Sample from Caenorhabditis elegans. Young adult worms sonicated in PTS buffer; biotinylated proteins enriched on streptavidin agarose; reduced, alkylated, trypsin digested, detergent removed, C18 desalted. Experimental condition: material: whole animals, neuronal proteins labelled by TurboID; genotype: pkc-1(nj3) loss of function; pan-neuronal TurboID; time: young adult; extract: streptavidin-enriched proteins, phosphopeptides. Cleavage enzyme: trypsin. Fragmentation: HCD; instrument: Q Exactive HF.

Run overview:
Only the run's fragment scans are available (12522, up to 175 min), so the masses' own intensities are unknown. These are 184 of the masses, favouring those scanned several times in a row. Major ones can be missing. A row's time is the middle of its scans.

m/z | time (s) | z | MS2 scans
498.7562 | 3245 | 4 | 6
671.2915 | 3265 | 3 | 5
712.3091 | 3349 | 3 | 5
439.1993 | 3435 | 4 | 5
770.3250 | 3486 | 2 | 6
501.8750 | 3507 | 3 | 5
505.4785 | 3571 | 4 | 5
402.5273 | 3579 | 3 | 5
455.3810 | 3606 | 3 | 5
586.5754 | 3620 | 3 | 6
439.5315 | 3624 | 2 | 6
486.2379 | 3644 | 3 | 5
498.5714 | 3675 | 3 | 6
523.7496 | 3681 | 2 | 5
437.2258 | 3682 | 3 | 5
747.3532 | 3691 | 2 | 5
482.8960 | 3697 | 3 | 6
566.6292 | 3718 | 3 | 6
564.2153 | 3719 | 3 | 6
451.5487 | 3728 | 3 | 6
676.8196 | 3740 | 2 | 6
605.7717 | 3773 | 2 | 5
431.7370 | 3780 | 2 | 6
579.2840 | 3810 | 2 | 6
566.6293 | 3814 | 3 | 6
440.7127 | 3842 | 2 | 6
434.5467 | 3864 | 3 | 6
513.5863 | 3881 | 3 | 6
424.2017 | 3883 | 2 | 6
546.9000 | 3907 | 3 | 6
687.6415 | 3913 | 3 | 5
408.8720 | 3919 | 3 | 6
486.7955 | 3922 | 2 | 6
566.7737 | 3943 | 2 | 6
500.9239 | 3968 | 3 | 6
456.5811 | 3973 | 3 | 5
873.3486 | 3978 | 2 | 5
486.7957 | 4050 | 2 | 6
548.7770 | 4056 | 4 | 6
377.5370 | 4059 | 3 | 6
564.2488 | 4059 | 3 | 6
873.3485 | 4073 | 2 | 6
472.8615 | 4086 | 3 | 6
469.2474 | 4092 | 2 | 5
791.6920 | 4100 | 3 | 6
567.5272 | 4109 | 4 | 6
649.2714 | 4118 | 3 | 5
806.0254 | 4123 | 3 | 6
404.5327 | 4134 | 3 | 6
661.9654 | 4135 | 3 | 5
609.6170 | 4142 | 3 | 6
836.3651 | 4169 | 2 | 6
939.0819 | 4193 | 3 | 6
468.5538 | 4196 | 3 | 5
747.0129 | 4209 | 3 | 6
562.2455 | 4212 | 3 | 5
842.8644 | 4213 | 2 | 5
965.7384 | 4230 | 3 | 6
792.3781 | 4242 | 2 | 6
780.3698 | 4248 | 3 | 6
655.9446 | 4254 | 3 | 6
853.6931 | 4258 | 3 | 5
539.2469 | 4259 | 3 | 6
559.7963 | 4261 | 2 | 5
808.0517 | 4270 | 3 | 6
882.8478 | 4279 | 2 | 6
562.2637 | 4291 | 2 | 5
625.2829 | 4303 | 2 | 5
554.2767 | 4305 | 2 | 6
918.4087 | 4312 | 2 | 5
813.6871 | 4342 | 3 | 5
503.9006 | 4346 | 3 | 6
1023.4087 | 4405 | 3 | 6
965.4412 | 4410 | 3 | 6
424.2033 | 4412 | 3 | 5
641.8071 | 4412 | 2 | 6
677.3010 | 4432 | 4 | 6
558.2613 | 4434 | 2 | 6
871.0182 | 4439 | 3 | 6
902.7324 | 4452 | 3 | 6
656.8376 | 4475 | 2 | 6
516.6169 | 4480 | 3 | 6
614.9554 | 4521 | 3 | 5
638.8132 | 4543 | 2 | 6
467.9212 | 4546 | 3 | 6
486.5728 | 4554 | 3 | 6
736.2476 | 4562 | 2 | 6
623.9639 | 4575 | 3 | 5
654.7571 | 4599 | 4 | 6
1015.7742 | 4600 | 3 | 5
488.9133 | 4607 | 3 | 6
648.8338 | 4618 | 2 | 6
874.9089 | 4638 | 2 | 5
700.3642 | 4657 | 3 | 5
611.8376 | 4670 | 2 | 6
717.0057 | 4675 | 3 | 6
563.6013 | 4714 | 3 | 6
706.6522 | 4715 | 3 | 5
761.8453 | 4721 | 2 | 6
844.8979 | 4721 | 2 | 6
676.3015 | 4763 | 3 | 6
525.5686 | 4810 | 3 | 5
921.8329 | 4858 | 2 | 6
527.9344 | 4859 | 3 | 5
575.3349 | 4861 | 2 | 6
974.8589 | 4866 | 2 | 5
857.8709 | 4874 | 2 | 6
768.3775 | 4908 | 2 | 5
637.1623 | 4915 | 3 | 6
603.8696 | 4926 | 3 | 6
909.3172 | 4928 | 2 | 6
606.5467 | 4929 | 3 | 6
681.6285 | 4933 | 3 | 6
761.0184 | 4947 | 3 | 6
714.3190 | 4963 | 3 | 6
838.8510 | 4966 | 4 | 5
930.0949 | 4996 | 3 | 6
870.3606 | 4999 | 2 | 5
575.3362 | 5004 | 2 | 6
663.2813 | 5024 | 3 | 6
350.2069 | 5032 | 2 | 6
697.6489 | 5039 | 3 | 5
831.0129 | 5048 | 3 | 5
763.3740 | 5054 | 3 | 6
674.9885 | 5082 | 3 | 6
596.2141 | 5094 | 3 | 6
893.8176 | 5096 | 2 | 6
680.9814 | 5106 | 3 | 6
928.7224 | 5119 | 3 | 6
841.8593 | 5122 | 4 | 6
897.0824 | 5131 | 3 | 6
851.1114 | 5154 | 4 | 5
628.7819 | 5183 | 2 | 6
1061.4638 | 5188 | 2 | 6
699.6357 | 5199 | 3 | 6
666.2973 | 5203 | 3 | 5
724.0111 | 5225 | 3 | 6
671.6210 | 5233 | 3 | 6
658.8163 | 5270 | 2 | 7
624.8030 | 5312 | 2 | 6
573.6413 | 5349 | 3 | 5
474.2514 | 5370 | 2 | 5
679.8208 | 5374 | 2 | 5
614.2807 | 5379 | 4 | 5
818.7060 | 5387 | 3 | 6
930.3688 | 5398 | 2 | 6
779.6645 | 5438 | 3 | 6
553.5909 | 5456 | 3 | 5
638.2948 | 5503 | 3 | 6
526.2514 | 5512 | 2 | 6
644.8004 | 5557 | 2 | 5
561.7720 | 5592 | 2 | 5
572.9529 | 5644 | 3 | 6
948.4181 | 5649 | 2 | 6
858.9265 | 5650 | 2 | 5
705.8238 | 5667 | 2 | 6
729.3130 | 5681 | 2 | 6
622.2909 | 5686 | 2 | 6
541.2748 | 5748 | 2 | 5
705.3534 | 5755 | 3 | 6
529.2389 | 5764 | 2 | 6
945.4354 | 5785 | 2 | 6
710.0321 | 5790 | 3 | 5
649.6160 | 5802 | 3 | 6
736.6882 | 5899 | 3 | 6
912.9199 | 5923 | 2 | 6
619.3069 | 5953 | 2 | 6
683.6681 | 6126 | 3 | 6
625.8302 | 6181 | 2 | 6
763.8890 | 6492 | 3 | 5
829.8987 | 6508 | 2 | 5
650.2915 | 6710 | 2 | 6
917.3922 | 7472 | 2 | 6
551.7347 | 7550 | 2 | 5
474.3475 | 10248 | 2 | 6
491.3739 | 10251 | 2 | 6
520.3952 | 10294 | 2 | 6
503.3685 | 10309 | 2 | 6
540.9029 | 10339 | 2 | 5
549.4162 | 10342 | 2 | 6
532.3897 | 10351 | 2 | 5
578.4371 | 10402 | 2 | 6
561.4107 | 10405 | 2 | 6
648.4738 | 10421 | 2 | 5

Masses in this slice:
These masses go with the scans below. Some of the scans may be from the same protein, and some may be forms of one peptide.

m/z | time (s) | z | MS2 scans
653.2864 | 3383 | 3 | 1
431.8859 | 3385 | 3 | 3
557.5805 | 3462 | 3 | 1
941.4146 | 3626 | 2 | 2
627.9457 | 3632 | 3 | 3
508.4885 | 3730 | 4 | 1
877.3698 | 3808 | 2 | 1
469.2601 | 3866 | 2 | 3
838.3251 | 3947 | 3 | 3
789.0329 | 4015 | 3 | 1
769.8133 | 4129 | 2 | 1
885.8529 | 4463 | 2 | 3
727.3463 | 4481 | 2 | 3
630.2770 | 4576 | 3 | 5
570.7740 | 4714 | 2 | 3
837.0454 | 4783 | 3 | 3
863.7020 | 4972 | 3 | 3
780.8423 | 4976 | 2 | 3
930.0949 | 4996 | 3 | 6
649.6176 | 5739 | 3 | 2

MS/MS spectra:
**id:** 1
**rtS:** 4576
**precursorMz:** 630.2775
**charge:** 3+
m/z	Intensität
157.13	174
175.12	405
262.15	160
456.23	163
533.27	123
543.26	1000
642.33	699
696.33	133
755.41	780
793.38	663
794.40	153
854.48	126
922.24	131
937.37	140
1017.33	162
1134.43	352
First choice: GNS[+79.9663]HEDDSIVIVSSGHR
Match confidence: medium
Alternatives: GNSHEDDS[+79.9663]IVIVSSGHR (very low)
Localization is not certain.
Source protein: PIPK domain-containing protein (ppk-1, O01759)
Ion assignments (first sequence):
175.12 → y1
456.23 → y4
543.26 → y5
642.33 → y6
755.41 → y7
854.48 → y8
922.24 → b8
937.37 → b9-H3PO4
1017.33 → b9-H2O
1134.43 → b10

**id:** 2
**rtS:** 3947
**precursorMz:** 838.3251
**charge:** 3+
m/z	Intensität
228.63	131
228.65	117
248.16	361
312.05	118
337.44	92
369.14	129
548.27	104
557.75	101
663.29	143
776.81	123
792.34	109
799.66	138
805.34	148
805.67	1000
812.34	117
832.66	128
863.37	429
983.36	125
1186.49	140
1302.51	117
First choice: unknown

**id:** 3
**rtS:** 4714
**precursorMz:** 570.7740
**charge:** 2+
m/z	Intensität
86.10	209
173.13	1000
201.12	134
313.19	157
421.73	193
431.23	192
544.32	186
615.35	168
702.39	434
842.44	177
First choice: SLS[+79.9663]ASALAANR
Match confidence: high
Alternatives: none found
Source protein: Fibronectin type-III domain-containing protein (let-805, Q9UB28)
Ion assignments:
86.10 → imm L/I
173.13 → a2
201.12 → b2
421.73 → y9-H3PO4²⁺
431.23 → y4
544.32 → y5
615.35 → y6
702.39 → y7
842.44 → y9-H3PO4

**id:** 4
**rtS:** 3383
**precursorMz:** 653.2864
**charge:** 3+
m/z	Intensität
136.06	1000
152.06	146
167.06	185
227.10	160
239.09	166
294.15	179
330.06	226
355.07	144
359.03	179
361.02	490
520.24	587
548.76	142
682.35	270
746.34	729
First choice: KVSKDEENTT[+79.9663]PEPEM[+15.9949]K
Match confidence: low
Alternatives: KVSKDEENT[+79.9663]TPEPEM[+15.9949]K (very low); KVS[+79.9663]KDEENTTPEPEM[+15.9949]K (very low)
Localization is not certain.
Source protein: Zinc finger, CCHC-type (CELE_JC8.7, O62291), if the peptide is right
Ion assignments (first sequence):
294.15 → y2
520.24 → y4
682.35 → y6-CH4SO
746.34 → y6

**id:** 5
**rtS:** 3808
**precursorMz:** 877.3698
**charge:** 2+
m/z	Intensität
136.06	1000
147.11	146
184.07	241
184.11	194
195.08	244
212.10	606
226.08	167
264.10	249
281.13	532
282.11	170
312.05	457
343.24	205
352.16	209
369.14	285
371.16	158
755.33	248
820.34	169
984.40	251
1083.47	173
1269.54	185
First choice: NPSADADVNDTGSS[+79.9663]PVK
Match confidence: medium
Alternatives: NPSADADVNDTGS[+79.9663]SPVK (very low); NPSADADVNDT[+79.9663]GSSPVK (very low)
Localization is not certain.
Source protein: High mobility group protein hmg-12 (hmg-12, G5EDQ2)
Ion assignments (first sequence):
147.11 → y1
184.11 → a2
195.08 → b2-NH3
212.10 → b2
281.13 → b3-H2O
282.11 → b3-NH3
343.24 → y3
352.16 → b4-H2O
371.16 → internal PSAD
755.33 → y7
820.34 → y16²⁺
984.40 → y9
1083.47 → y10
1269.54 → y12

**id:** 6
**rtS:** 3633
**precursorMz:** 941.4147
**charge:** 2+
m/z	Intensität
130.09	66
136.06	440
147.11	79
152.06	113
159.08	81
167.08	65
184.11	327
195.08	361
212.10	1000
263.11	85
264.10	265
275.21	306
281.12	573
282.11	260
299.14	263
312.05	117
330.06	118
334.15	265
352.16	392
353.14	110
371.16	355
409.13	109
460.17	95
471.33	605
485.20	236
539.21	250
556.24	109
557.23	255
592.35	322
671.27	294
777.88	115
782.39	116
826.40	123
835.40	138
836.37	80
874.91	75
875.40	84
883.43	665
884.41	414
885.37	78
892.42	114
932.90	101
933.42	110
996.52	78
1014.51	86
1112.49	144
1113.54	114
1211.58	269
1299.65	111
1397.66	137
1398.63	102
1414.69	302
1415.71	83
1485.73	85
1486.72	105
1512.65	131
First choice: NPSADADVNDTGSS[+79.9663]PVKK
Match confidence: fairly high
Alternatives: NPSADADVNDTGS[+79.9663]SPVKK (very low)
Localization is not certain.
Source protein: High mobility group protein hmg-12 (hmg-12, G5EDQ2)
Ion assignments (first sequence):
130.09 → y1-NH3
147.11 → y1
159.08 → internal SA
184.11 → a2
195.08 → b2-NH3
212.10 → b2
275.21 → y2
281.12 → b3-H2O
282.11 → b3-NH3
299.14 → b3
352.16 → b4-H2O
353.14 → b4-NH3
371.16 → internal PSAD
471.33 → y4
485.20 → b5
539.21 → b6-NH3
556.24 → b6
671.27 → b7
782.39 → y7
835.40 → y17-H3PO4²⁺
875.40 → y17-H2O²⁺
883.43 → y8
884.41 → y17²⁺
892.42 → p-H3PO4²⁺
932.90 → p-NH3²⁺
1014.51 → y10-H3PO4
1112.49 → y10
1211.58 → y11
1299.65 → y13-H3PO4
1397.66 → y13
1414.69 → y14-H3PO4
1485.73 → y15-H3PO4
1512.65 → y14

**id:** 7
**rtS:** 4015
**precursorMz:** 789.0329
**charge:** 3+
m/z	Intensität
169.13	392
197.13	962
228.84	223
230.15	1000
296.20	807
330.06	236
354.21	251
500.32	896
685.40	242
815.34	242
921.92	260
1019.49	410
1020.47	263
First choice: TKPVVLT[+79.9663]DDDEEEENAPQKK
Match confidence: low
Alternatives: none found
Source protein: Replication factor C subunit 1 (rfc-1, Q18841), if the peptide is right
Ion assignments:
169.13 → internal PV-CO
197.13 → internal PV
230.15 → b2
296.20 → internal PVV
354.21 → internal PQK
500.32 → y4
685.40 → y6
815.34 → y14-H3PO4²⁺
1019.49 → y18-H3PO4²⁺

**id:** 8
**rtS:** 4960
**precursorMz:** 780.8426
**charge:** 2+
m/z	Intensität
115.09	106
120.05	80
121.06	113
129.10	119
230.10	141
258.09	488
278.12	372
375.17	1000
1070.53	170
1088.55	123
First choice: KYGINQETT[+79.9663]APC[+57.0215]V
Match confidence: very low
Alternatives: KYGINQET[+79.9663]TAPC[+57.0215]V (very low)
Localization is not certain.
Source protein: Caveolin-1 (cav-1, Q94051), if the peptide is right
Ion assignments (first sequence):
230.10 → internal PC[+57.0215]-CO
258.09 → internal PC[+57.0215]
278.12 → y2
375.17 → y3
1088.55 → b10-H3PO4

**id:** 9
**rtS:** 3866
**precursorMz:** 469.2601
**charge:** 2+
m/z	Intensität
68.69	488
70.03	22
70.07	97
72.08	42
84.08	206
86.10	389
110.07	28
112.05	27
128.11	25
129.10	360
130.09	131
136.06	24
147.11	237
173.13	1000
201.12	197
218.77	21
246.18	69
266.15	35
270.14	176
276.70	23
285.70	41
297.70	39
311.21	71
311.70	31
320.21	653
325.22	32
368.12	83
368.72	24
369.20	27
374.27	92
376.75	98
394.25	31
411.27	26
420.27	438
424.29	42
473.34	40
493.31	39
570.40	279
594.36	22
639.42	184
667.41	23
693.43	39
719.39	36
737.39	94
First choice: SIS[+79.9663]PVKVK
Match confidence: high
Alternatives: none found
Source protein: DNA-binding protein (CELE_F36A2.10, Q9XVP1)
Ion assignments:
70.07 → imm P
72.08 → imm V
84.08 → imm K-NH3
86.10 → imm L/I
129.10 → y1-H2O
130.09 → y1-NH3
147.11 → y1
173.13 → a2
201.12 → b2
246.18 → y2
270.14 → b3-H3PO4
285.70 → y5²⁺
320.21 → y6-H3PO4²⁺
325.22 → internal PVK
368.12 → b3
369.20 → y6²⁺
374.27 → y3
376.75 → y7-H3PO4²⁺
420.27 → p-H3PO4²⁺
424.29 → internal PVKV
473.34 → y4
570.40 → y5
594.36 → b6-H3PO4
639.42 → y6-H3PO4
693.43 → b7-H3PO4
719.39 → y6-H2O
737.39 → y6

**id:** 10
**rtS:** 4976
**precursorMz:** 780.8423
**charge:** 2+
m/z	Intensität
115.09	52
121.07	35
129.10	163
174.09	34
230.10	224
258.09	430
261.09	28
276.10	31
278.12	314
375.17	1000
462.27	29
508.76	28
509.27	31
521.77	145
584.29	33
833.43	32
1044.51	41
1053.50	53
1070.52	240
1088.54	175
First choice: KYGINQET[+79.9663]TAPC[+57.0215]V
Match confidence: low
Alternatives: KYGINQETT[+79.9663]APC[+57.0215]V (low)
Localization is not certain.
Source protein: Caveolin-1 (cav-1, Q94051)
Ion assignments (first sequence):
230.10 → internal PC[+57.0215]-CO
258.09 → internal PC[+57.0215]
278.12 → y2
375.17 → y3
462.27 → b4
833.43 → b7
1088.54 → b10-H3PO4

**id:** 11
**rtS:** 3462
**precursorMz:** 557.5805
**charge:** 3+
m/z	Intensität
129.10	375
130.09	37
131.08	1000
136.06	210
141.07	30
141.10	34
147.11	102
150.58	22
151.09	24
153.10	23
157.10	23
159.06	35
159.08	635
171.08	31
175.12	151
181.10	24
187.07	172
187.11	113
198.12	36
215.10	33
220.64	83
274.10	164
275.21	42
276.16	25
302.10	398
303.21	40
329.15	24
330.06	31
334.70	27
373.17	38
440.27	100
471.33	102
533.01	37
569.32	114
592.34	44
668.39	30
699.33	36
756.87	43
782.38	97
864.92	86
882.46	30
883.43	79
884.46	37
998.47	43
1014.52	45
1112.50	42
Relative to scan 6, the neutral mass is about 211.10 Da lighter. The peaks in common include that scan's y1, y2, y4, y7, y8 and y10. Shifted by that mass: scan 6's b5 to 274.10 (b3 here).
First choice: SADADVNDTGSS[+79.9663]PVKK
Match confidence: medium
Alternatives: SADADVNDTGS[+79.9663]SPVKK (very low)
Localization is not certain.
Source protein: High mobility group protein hmg-12 (hmg-12, G5EDQ2)
Ion assignments (first sequence):
129.10 → y1-H2O
130.09 → y1-NH3
131.08 → a2
141.07 → b2-H2O
147.11 → y1
159.08 → b2
187.07 → internal AD
187.11 → internal DV-CO
215.10 → internal DV
274.10 → b3
275.21 → y2
302.10 → internal DAD
329.15 → internal DVN
471.33 → y4
699.33 → y13²⁺
782.38 → y7
883.43 → y8
998.47 → y9
1014.52 → y10-H3PO4
1112.50 → y10

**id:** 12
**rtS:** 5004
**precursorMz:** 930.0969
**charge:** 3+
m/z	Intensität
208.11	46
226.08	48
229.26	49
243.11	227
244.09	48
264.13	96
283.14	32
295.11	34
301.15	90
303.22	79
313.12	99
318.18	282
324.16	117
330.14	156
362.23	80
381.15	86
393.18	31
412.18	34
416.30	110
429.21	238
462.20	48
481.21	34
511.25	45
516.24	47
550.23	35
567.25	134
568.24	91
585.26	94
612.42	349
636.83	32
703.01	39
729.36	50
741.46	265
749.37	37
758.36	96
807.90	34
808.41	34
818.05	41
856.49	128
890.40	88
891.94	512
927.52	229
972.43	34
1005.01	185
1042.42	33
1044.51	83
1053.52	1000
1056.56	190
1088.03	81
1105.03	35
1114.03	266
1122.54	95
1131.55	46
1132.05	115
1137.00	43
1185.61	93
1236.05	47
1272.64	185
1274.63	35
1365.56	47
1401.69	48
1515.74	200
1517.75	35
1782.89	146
First choice: VSNQSS[+79.9663]PPEPAVNESEEADEPVLKR
Match confidence: high
Alternatives: none found
Source protein: High mobility group protein hmg-12 (hmg-12, G5EDQ2)
Ion assignments:
226.08 → internal NE-H2O
243.11 → internal NQ
244.09 → internal NE
283.14 → b3-H2O
301.15 → b3
303.22 → y2
324.16 → internal PPE
330.14 → internal SNQ
362.23 → y6-H2O²⁺
412.18 → b4-NH3
416.30 → y3
429.21 → b4
511.25 → internal PAVNE
516.24 → b5
585.26 → b6-H3PO4
612.42 → y5
636.83 → y11²⁺
741.46 → y6
749.37 → y13-H2O²⁺
758.36 → y13²⁺
807.90 → y14²⁺
856.49 → y7
891.94 → y16²⁺
927.52 → y8
1005.01 → y18²⁺
1044.51 → y19-H2O²⁺
1053.52 → y19²⁺
1056.56 → y9
1088.03 → y20-H3PO4²⁺
1131.55 → y21-H3PO4²⁺
1132.05 → y21-H3PO4²⁺+i
1137.00 → y20²⁺
1185.61 → y10
1236.05 → y22-NH3²⁺
1272.64 → y11
1401.69 → y12
1515.74 → y13
1782.89 → y16

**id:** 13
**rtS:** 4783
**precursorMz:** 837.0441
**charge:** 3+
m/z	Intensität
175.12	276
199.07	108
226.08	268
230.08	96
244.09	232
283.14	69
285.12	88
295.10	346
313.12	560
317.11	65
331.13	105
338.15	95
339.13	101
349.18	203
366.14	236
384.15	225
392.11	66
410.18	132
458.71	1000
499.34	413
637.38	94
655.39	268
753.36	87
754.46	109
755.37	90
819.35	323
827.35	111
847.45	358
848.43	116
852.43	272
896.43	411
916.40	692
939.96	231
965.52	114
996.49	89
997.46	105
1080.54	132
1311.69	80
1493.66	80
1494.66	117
First choice: ENSANDSPANTNDVDIVSS[+79.9663]PVKR
Match confidence: medium
Alternatives: ENSANDSPANTNDVDIVS[+79.9663]SPVKR (very low)
Localization is not certain.
Source protein: High mobility group protein hmg-12 (hmg-12, G5EDQ2)
Ion assignments (first sequence):
175.12 → y1
226.08 → b2-H2O
230.08 → internal ND
244.09 → b2
283.14 → internal PAN
313.12 → b3-H2O
331.13 → b3
384.15 → b4-H2O
499.34 → y4
655.39 → y6-H3PO4
753.36 → y6
754.46 → y7-H3PO4
755.37 → y13²⁺
847.45 → y16-H3PO4²⁺
852.43 → y7
896.43 → y16²⁺
939.96 → y17²⁺
965.52 → y8
997.46 → y18²⁺
1080.54 → y9

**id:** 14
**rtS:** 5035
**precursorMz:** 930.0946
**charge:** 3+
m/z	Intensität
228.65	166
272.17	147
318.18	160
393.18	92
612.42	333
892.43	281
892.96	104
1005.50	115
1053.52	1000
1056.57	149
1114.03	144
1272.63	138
First choice: VSNQSS[+79.9663]PPEPAVNESEEADEPVLKR
Match confidence: very low
Alternatives: VS[+79.9663]NQSSPPEPAVNESEEADEPVLKR (very low); VSNQS[+79.9663]SPPEPAVNESEEADEPVLKR (very low)
Localization is not certain.
Source protein: High mobility group protein hmg-12 (hmg-12, G5EDQ2), if the peptide is right
Ion assignments (first sequence):
612.42 → y5
1053.52 → y19²⁺
1056.57 → y9
1272.63 → y11

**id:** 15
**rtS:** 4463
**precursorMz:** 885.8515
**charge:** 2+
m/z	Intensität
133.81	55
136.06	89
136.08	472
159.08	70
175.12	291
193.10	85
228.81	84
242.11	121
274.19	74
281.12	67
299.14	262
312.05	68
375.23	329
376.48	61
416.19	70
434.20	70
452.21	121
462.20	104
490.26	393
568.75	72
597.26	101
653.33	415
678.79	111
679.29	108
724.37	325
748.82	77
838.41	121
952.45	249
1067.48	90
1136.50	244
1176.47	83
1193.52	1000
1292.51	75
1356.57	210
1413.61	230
First choice: GTTGYGS[+79.9663]DNNAYDTVR
Match confidence: high
Alternatives: none found
Source protein: Fibronectin type-III domain-containing protein (let-805, Q9UB28)
Ion assignments:
136.08 → imm Y
159.08 → b2
175.12 → y1
242.11 → b3-H2O
274.19 → y2
299.14 → b4-H2O
375.23 → y3
462.20 → b5-H2O
490.26 → y4
568.75 → y10-H3PO4²⁺
597.26 → y11-H3PO4²⁺
653.33 → y5
678.79 → y12-H3PO4²⁺
724.37 → y6
838.41 → y7
952.45 → y8
1067.48 → y9
1136.50 → y10-H3PO4
1193.52 → y11-H3PO4
1356.57 → y12-H3PO4
1413.61 → y13-H3PO4

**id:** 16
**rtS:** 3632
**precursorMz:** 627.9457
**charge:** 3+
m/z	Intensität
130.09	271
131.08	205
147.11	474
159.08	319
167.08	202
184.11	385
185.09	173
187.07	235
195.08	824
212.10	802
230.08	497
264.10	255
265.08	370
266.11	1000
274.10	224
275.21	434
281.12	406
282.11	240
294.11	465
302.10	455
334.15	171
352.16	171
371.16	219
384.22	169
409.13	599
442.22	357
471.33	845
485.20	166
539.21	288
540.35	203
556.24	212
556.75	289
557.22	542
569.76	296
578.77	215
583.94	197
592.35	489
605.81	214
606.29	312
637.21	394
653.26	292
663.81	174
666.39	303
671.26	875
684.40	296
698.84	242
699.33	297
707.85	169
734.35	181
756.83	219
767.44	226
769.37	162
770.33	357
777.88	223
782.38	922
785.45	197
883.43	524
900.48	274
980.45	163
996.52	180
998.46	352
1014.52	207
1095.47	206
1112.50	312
Same neutral mass as scan 6, at another charge and at about the same time. Recurring here: that scan's b6, b7, y1, y2, y4, y7, y8 and y10.
First choice: NPSADADVNDTGSS[+79.9663]PVKK
Match confidence: medium
Alternatives: PNSADADVNDTGSS[+79.9663]PVKK (very low)
Two adjacent residues could be the other way round.
Source protein: High mobility group protein hmg-12 (hmg-12, G5EDQ2), if the peptide is right
Ion assignments (first sequence):
130.09 → y1-NH3
131.08 → internal SA-CO
147.11 → y1
159.08 → internal SA
167.08 → internal PS-H2O
184.11 → a2
185.09 → internal PS
187.07 → internal AD
195.08 → b2-NH3
212.10 → b2
230.08 → internal ND
274.10 → internal SAD
275.21 → y2
281.12 → b3-H2O
282.11 → b3-NH3
302.10 → internal DAD
352.16 → b4-H2O
371.16 → internal PSAD
442.22 → y8²⁺
471.33 → y4
485.20 → b5
539.21 → b6-NH3
540.35 → y5-H3PO4
556.24 → b6
556.75 → y10²⁺
557.22 → internal PSADAD
606.29 → y11²⁺
653.26 → b7-H2O
663.81 → y12²⁺
671.26 → b7
684.40 → y7-H3PO4
707.85 → y14-H3PO4²⁺
756.83 → y14²⁺
770.33 → b8
782.38 → y7
785.45 → y8-H3PO4
883.43 → y8
900.48 → y9-H3PO4
980.45 → y9-H2O
998.46 → y9
1014.52 → y10-H3PO4
1095.47 → y10-NH3
1112.50 → y10

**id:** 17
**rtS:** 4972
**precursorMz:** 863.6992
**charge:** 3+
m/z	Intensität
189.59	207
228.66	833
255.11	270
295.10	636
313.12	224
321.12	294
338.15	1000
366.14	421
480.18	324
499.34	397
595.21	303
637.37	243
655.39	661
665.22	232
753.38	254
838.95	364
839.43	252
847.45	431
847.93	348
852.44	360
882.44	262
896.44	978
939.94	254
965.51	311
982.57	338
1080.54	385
First choice: ENS[+79.9663]ANDSPANTNDVDIVSS[+79.9663]PVKR
Match confidence: low
Alternatives: ENSANDS[+79.9663]PANTNDVDIVSS[+79.9663]PVKR (low); ENS[+79.9663]ANDSPANTNDVDIVS[+79.9663]SPVKR (very low)
Localization is not certain.
Source protein: High mobility group protein hmg-12 (hmg-12, G5EDQ2)
Ion assignments (first sequence):
313.12 → b3-H3PO4
499.34 → y4
655.39 → y6-H3PO4
753.38 → y6
847.45 → y16-H3PO4²⁺
847.93 → y15²⁺
852.44 → y7
896.44 → y16²⁺
939.94 → y17²⁺
965.51 → y8
982.57 → y9-H3PO4
1080.54 → y9

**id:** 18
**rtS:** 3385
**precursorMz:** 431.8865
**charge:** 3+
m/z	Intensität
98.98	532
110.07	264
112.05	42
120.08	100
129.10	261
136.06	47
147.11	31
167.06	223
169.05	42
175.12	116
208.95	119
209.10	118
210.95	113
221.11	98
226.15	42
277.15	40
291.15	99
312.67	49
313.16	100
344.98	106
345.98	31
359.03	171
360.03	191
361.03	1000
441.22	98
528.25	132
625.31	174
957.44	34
First choice: KAHFNAPSHER
Match confidence: high
Alternatives: none found
Source protein: Large ribosomal subunit protein uL24 (rpl-26, Q19869)
Ion assignments:
110.07 → imm H
120.08 → imm F
175.12 → y1
221.11 → y3²⁺
291.15 → b5-NH3²⁺
313.16 → y5²⁺
441.22 → y3
528.25 → y4
625.31 → y5
957.44 → y8

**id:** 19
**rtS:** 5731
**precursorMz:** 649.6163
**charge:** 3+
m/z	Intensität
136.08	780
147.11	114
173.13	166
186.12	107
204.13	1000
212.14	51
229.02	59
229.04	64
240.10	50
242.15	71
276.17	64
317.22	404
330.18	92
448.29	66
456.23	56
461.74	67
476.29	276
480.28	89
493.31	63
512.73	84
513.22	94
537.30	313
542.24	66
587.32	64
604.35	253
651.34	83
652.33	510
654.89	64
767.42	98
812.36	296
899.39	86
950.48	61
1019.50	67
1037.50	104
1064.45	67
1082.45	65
First choice: KFSIQYGSGS[+79.9663]C[+57.0215]N[+0.9840]GYLGK
Match confidence: fairly high
Alternatives: none found
Source protein: Aspartic protease 1 (asp-1, G5EEI4)
Ion assignments:
136.08 → imm Y
147.11 → y1
186.12 → y2-H2O
204.13 → y2
242.15 → internal IQ
276.17 → b2
317.22 → y3
448.29 → a4
476.29 → b4
480.28 → y4
513.22 → y10-H3PO4²⁺
537.30 → y5
587.32 → b5-NH3
604.35 → b5
652.33 → y6
767.42 → b6
812.36 → y7
950.48 → b9-H2O
1037.50 → b10-H3PO4
1082.45 → y11-H3PO4

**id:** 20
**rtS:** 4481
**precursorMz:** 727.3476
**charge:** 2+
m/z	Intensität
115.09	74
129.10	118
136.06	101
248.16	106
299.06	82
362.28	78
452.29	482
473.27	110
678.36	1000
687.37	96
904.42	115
First choice: RIS[+79.9663]IPSC[+57.0215]SPQTK
Match confidence: fairly high
Alternatives: none found
Source protein: G-protein coupled receptors family 3 profile domain-containing protein (gpr-158, O45500)
Ion assignments:
129.10 → y1-H2O
248.16 → y2
452.29 → b4-H3PO4
473.27 → y4
678.36 → p-H3PO4²⁺
904.42 → y8

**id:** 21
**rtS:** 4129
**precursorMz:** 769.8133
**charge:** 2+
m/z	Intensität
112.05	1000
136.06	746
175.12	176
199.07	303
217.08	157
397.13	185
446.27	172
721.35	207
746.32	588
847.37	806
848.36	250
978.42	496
First choice: QTDSEMTGY[+79.9663]VATR
Match confidence: fairly high
Alternatives: none found
Source protein: Mitogen-activated protein kinase pmk-1 (pmk-1, Q17446)
Ion assignments:
175.12 → y1
199.07 → internal TD-H2O
217.08 → internal TD
446.27 → y4
746.32 → y6
847.37 → y7
978.42 → y8

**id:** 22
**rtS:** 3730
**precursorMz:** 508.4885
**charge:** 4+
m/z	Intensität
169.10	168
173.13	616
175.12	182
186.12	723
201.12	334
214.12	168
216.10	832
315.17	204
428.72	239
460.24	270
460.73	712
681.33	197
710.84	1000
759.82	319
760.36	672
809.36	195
First choice: VTNVVAQERADS[+79.9663]PEGHGGK
Match confidence: fairly high
Alternatives: none found
Source protein: Anaphase-promoting complex subunit 1 (mat-2, O18191)
Ion assignments:
173.13 → a2
186.12 → y2-H2O
201.12 → b2
214.12 → internal NV
216.10 → internal TN
315.17 → b3
681.33 → y7
710.84 → y14-H3PO4²⁺
759.82 → y14²⁺
760.36 → y15-H3PO4²⁺
809.36 → y15²⁺

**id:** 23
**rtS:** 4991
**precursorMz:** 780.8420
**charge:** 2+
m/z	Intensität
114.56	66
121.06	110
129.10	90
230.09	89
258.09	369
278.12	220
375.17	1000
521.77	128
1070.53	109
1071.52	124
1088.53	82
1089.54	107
First choice: KYGINQETT[+79.9663]APC[+57.0215]V
Match confidence: very low
Alternatives: KYGINQET[+79.9663]TAPC[+57.0215]V (very low)
Localization is not certain.
Source protein: Caveolin-1 (cav-1, Q94051), if the peptide is right
Ion assignments (first sequence):
230.09 → internal PC[+57.0215]-CO
258.09 → internal PC[+57.0215]
278.12 → y2
375.17 → y3
1088.53 → b10-H3PO4
1089.54 → b10-H3PO4+i

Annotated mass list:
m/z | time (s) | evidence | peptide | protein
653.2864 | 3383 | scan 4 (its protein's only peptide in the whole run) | KVSKDEENTT[+79.9663]PEPEM[+15.9949]K (only a guess) | Zinc finger, CCHC-type (O62291), if the peptide is right (rests on one peptide)
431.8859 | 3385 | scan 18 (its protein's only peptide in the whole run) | KAHFNAPSHER | rpl-26 (rests on one peptide)
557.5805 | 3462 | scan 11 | SADADVNDTGSS[+79.9663]PVKK (site uncertain) | hmg-12
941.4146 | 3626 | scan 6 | NPSADADVNDTGSS[+79.9663]PVKK (site uncertain) | hmg-12
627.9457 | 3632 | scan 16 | NPSADADVNDTGSS[+79.9663]PVKK (uncertain) | hmg-12, if the peptide is right
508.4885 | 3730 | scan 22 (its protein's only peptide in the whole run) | VTNVVAQERADS[+79.9663]PEGHGGK | mat-2 (rests on one peptide)
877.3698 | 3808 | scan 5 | NPSADADVNDTGSS[+79.9663]PVK (site uncertain) | hmg-12
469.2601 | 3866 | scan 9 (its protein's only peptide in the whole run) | SIS[+79.9663]PVKVK | DNA-binding protein (Q9XVP1) (rests on one peptide)
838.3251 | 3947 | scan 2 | unknown | -
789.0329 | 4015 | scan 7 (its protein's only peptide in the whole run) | TKPVVLT[+79.9663]DDDEEEENAPQKK (uncertain) | rfc-1, if the peptide is right (rests on one peptide)
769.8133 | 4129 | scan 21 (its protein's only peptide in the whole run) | QTDSEMTGY[+79.9663]VATR | pmk-1 (rests on one peptide)
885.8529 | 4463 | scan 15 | GTTGYGS[+79.9663]DNNAYDTVR | let-805
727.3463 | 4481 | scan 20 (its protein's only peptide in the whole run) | RIS[+79.9663]IPSC[+57.0215]SPQTK | gpr-158 (rests on one peptide)
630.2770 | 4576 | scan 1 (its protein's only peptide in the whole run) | GNS[+79.9663]HEDDSIVIVSSGHR (site uncertain) | ppk-1 (rests on one peptide)
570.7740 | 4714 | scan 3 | SLS[+79.9663]ASALAANR | let-805
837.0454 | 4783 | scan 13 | ENSANDSPANTNDVDIVSS[+79.9663]PVKR (site uncertain) | hmg-12
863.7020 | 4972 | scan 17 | ENS[+79.9663]ANDSPANTNDVDIVSS[+79.9663]PVKR (site uncertain) | hmg-12
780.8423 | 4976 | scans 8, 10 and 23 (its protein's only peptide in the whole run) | KYGINQET[+79.9663]TAPC[+57.0215]V (site uncertain) | cav-1 (rests on one peptide)
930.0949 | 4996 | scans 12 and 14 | VSNQSS[+79.9663]PPEPAVNESEEADEPVLKR | hmg-12
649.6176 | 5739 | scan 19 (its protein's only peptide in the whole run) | KFSIQYGSGS[+79.9663]C[+57.0215]N[+0.9840]GYLGK | asp-1 (rests on one peptide)

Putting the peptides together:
- Scans 3 and 15: 2 peptides of Fibronectin type-III domain-containing protein (let-805, Q9UB28). These scans cover residues 4210-4220 and 4330-4345 of its 4450 residues.
- Scans 5, 6, 11, 12, 13 and 17: 5 peptides of High mobility group protein hmg-12 (hmg-12, G5EDQ2). These scans cover residues 74-96, 104-121 and 246-270 of its 315 residues. Scans 14 and 16 may belong here too.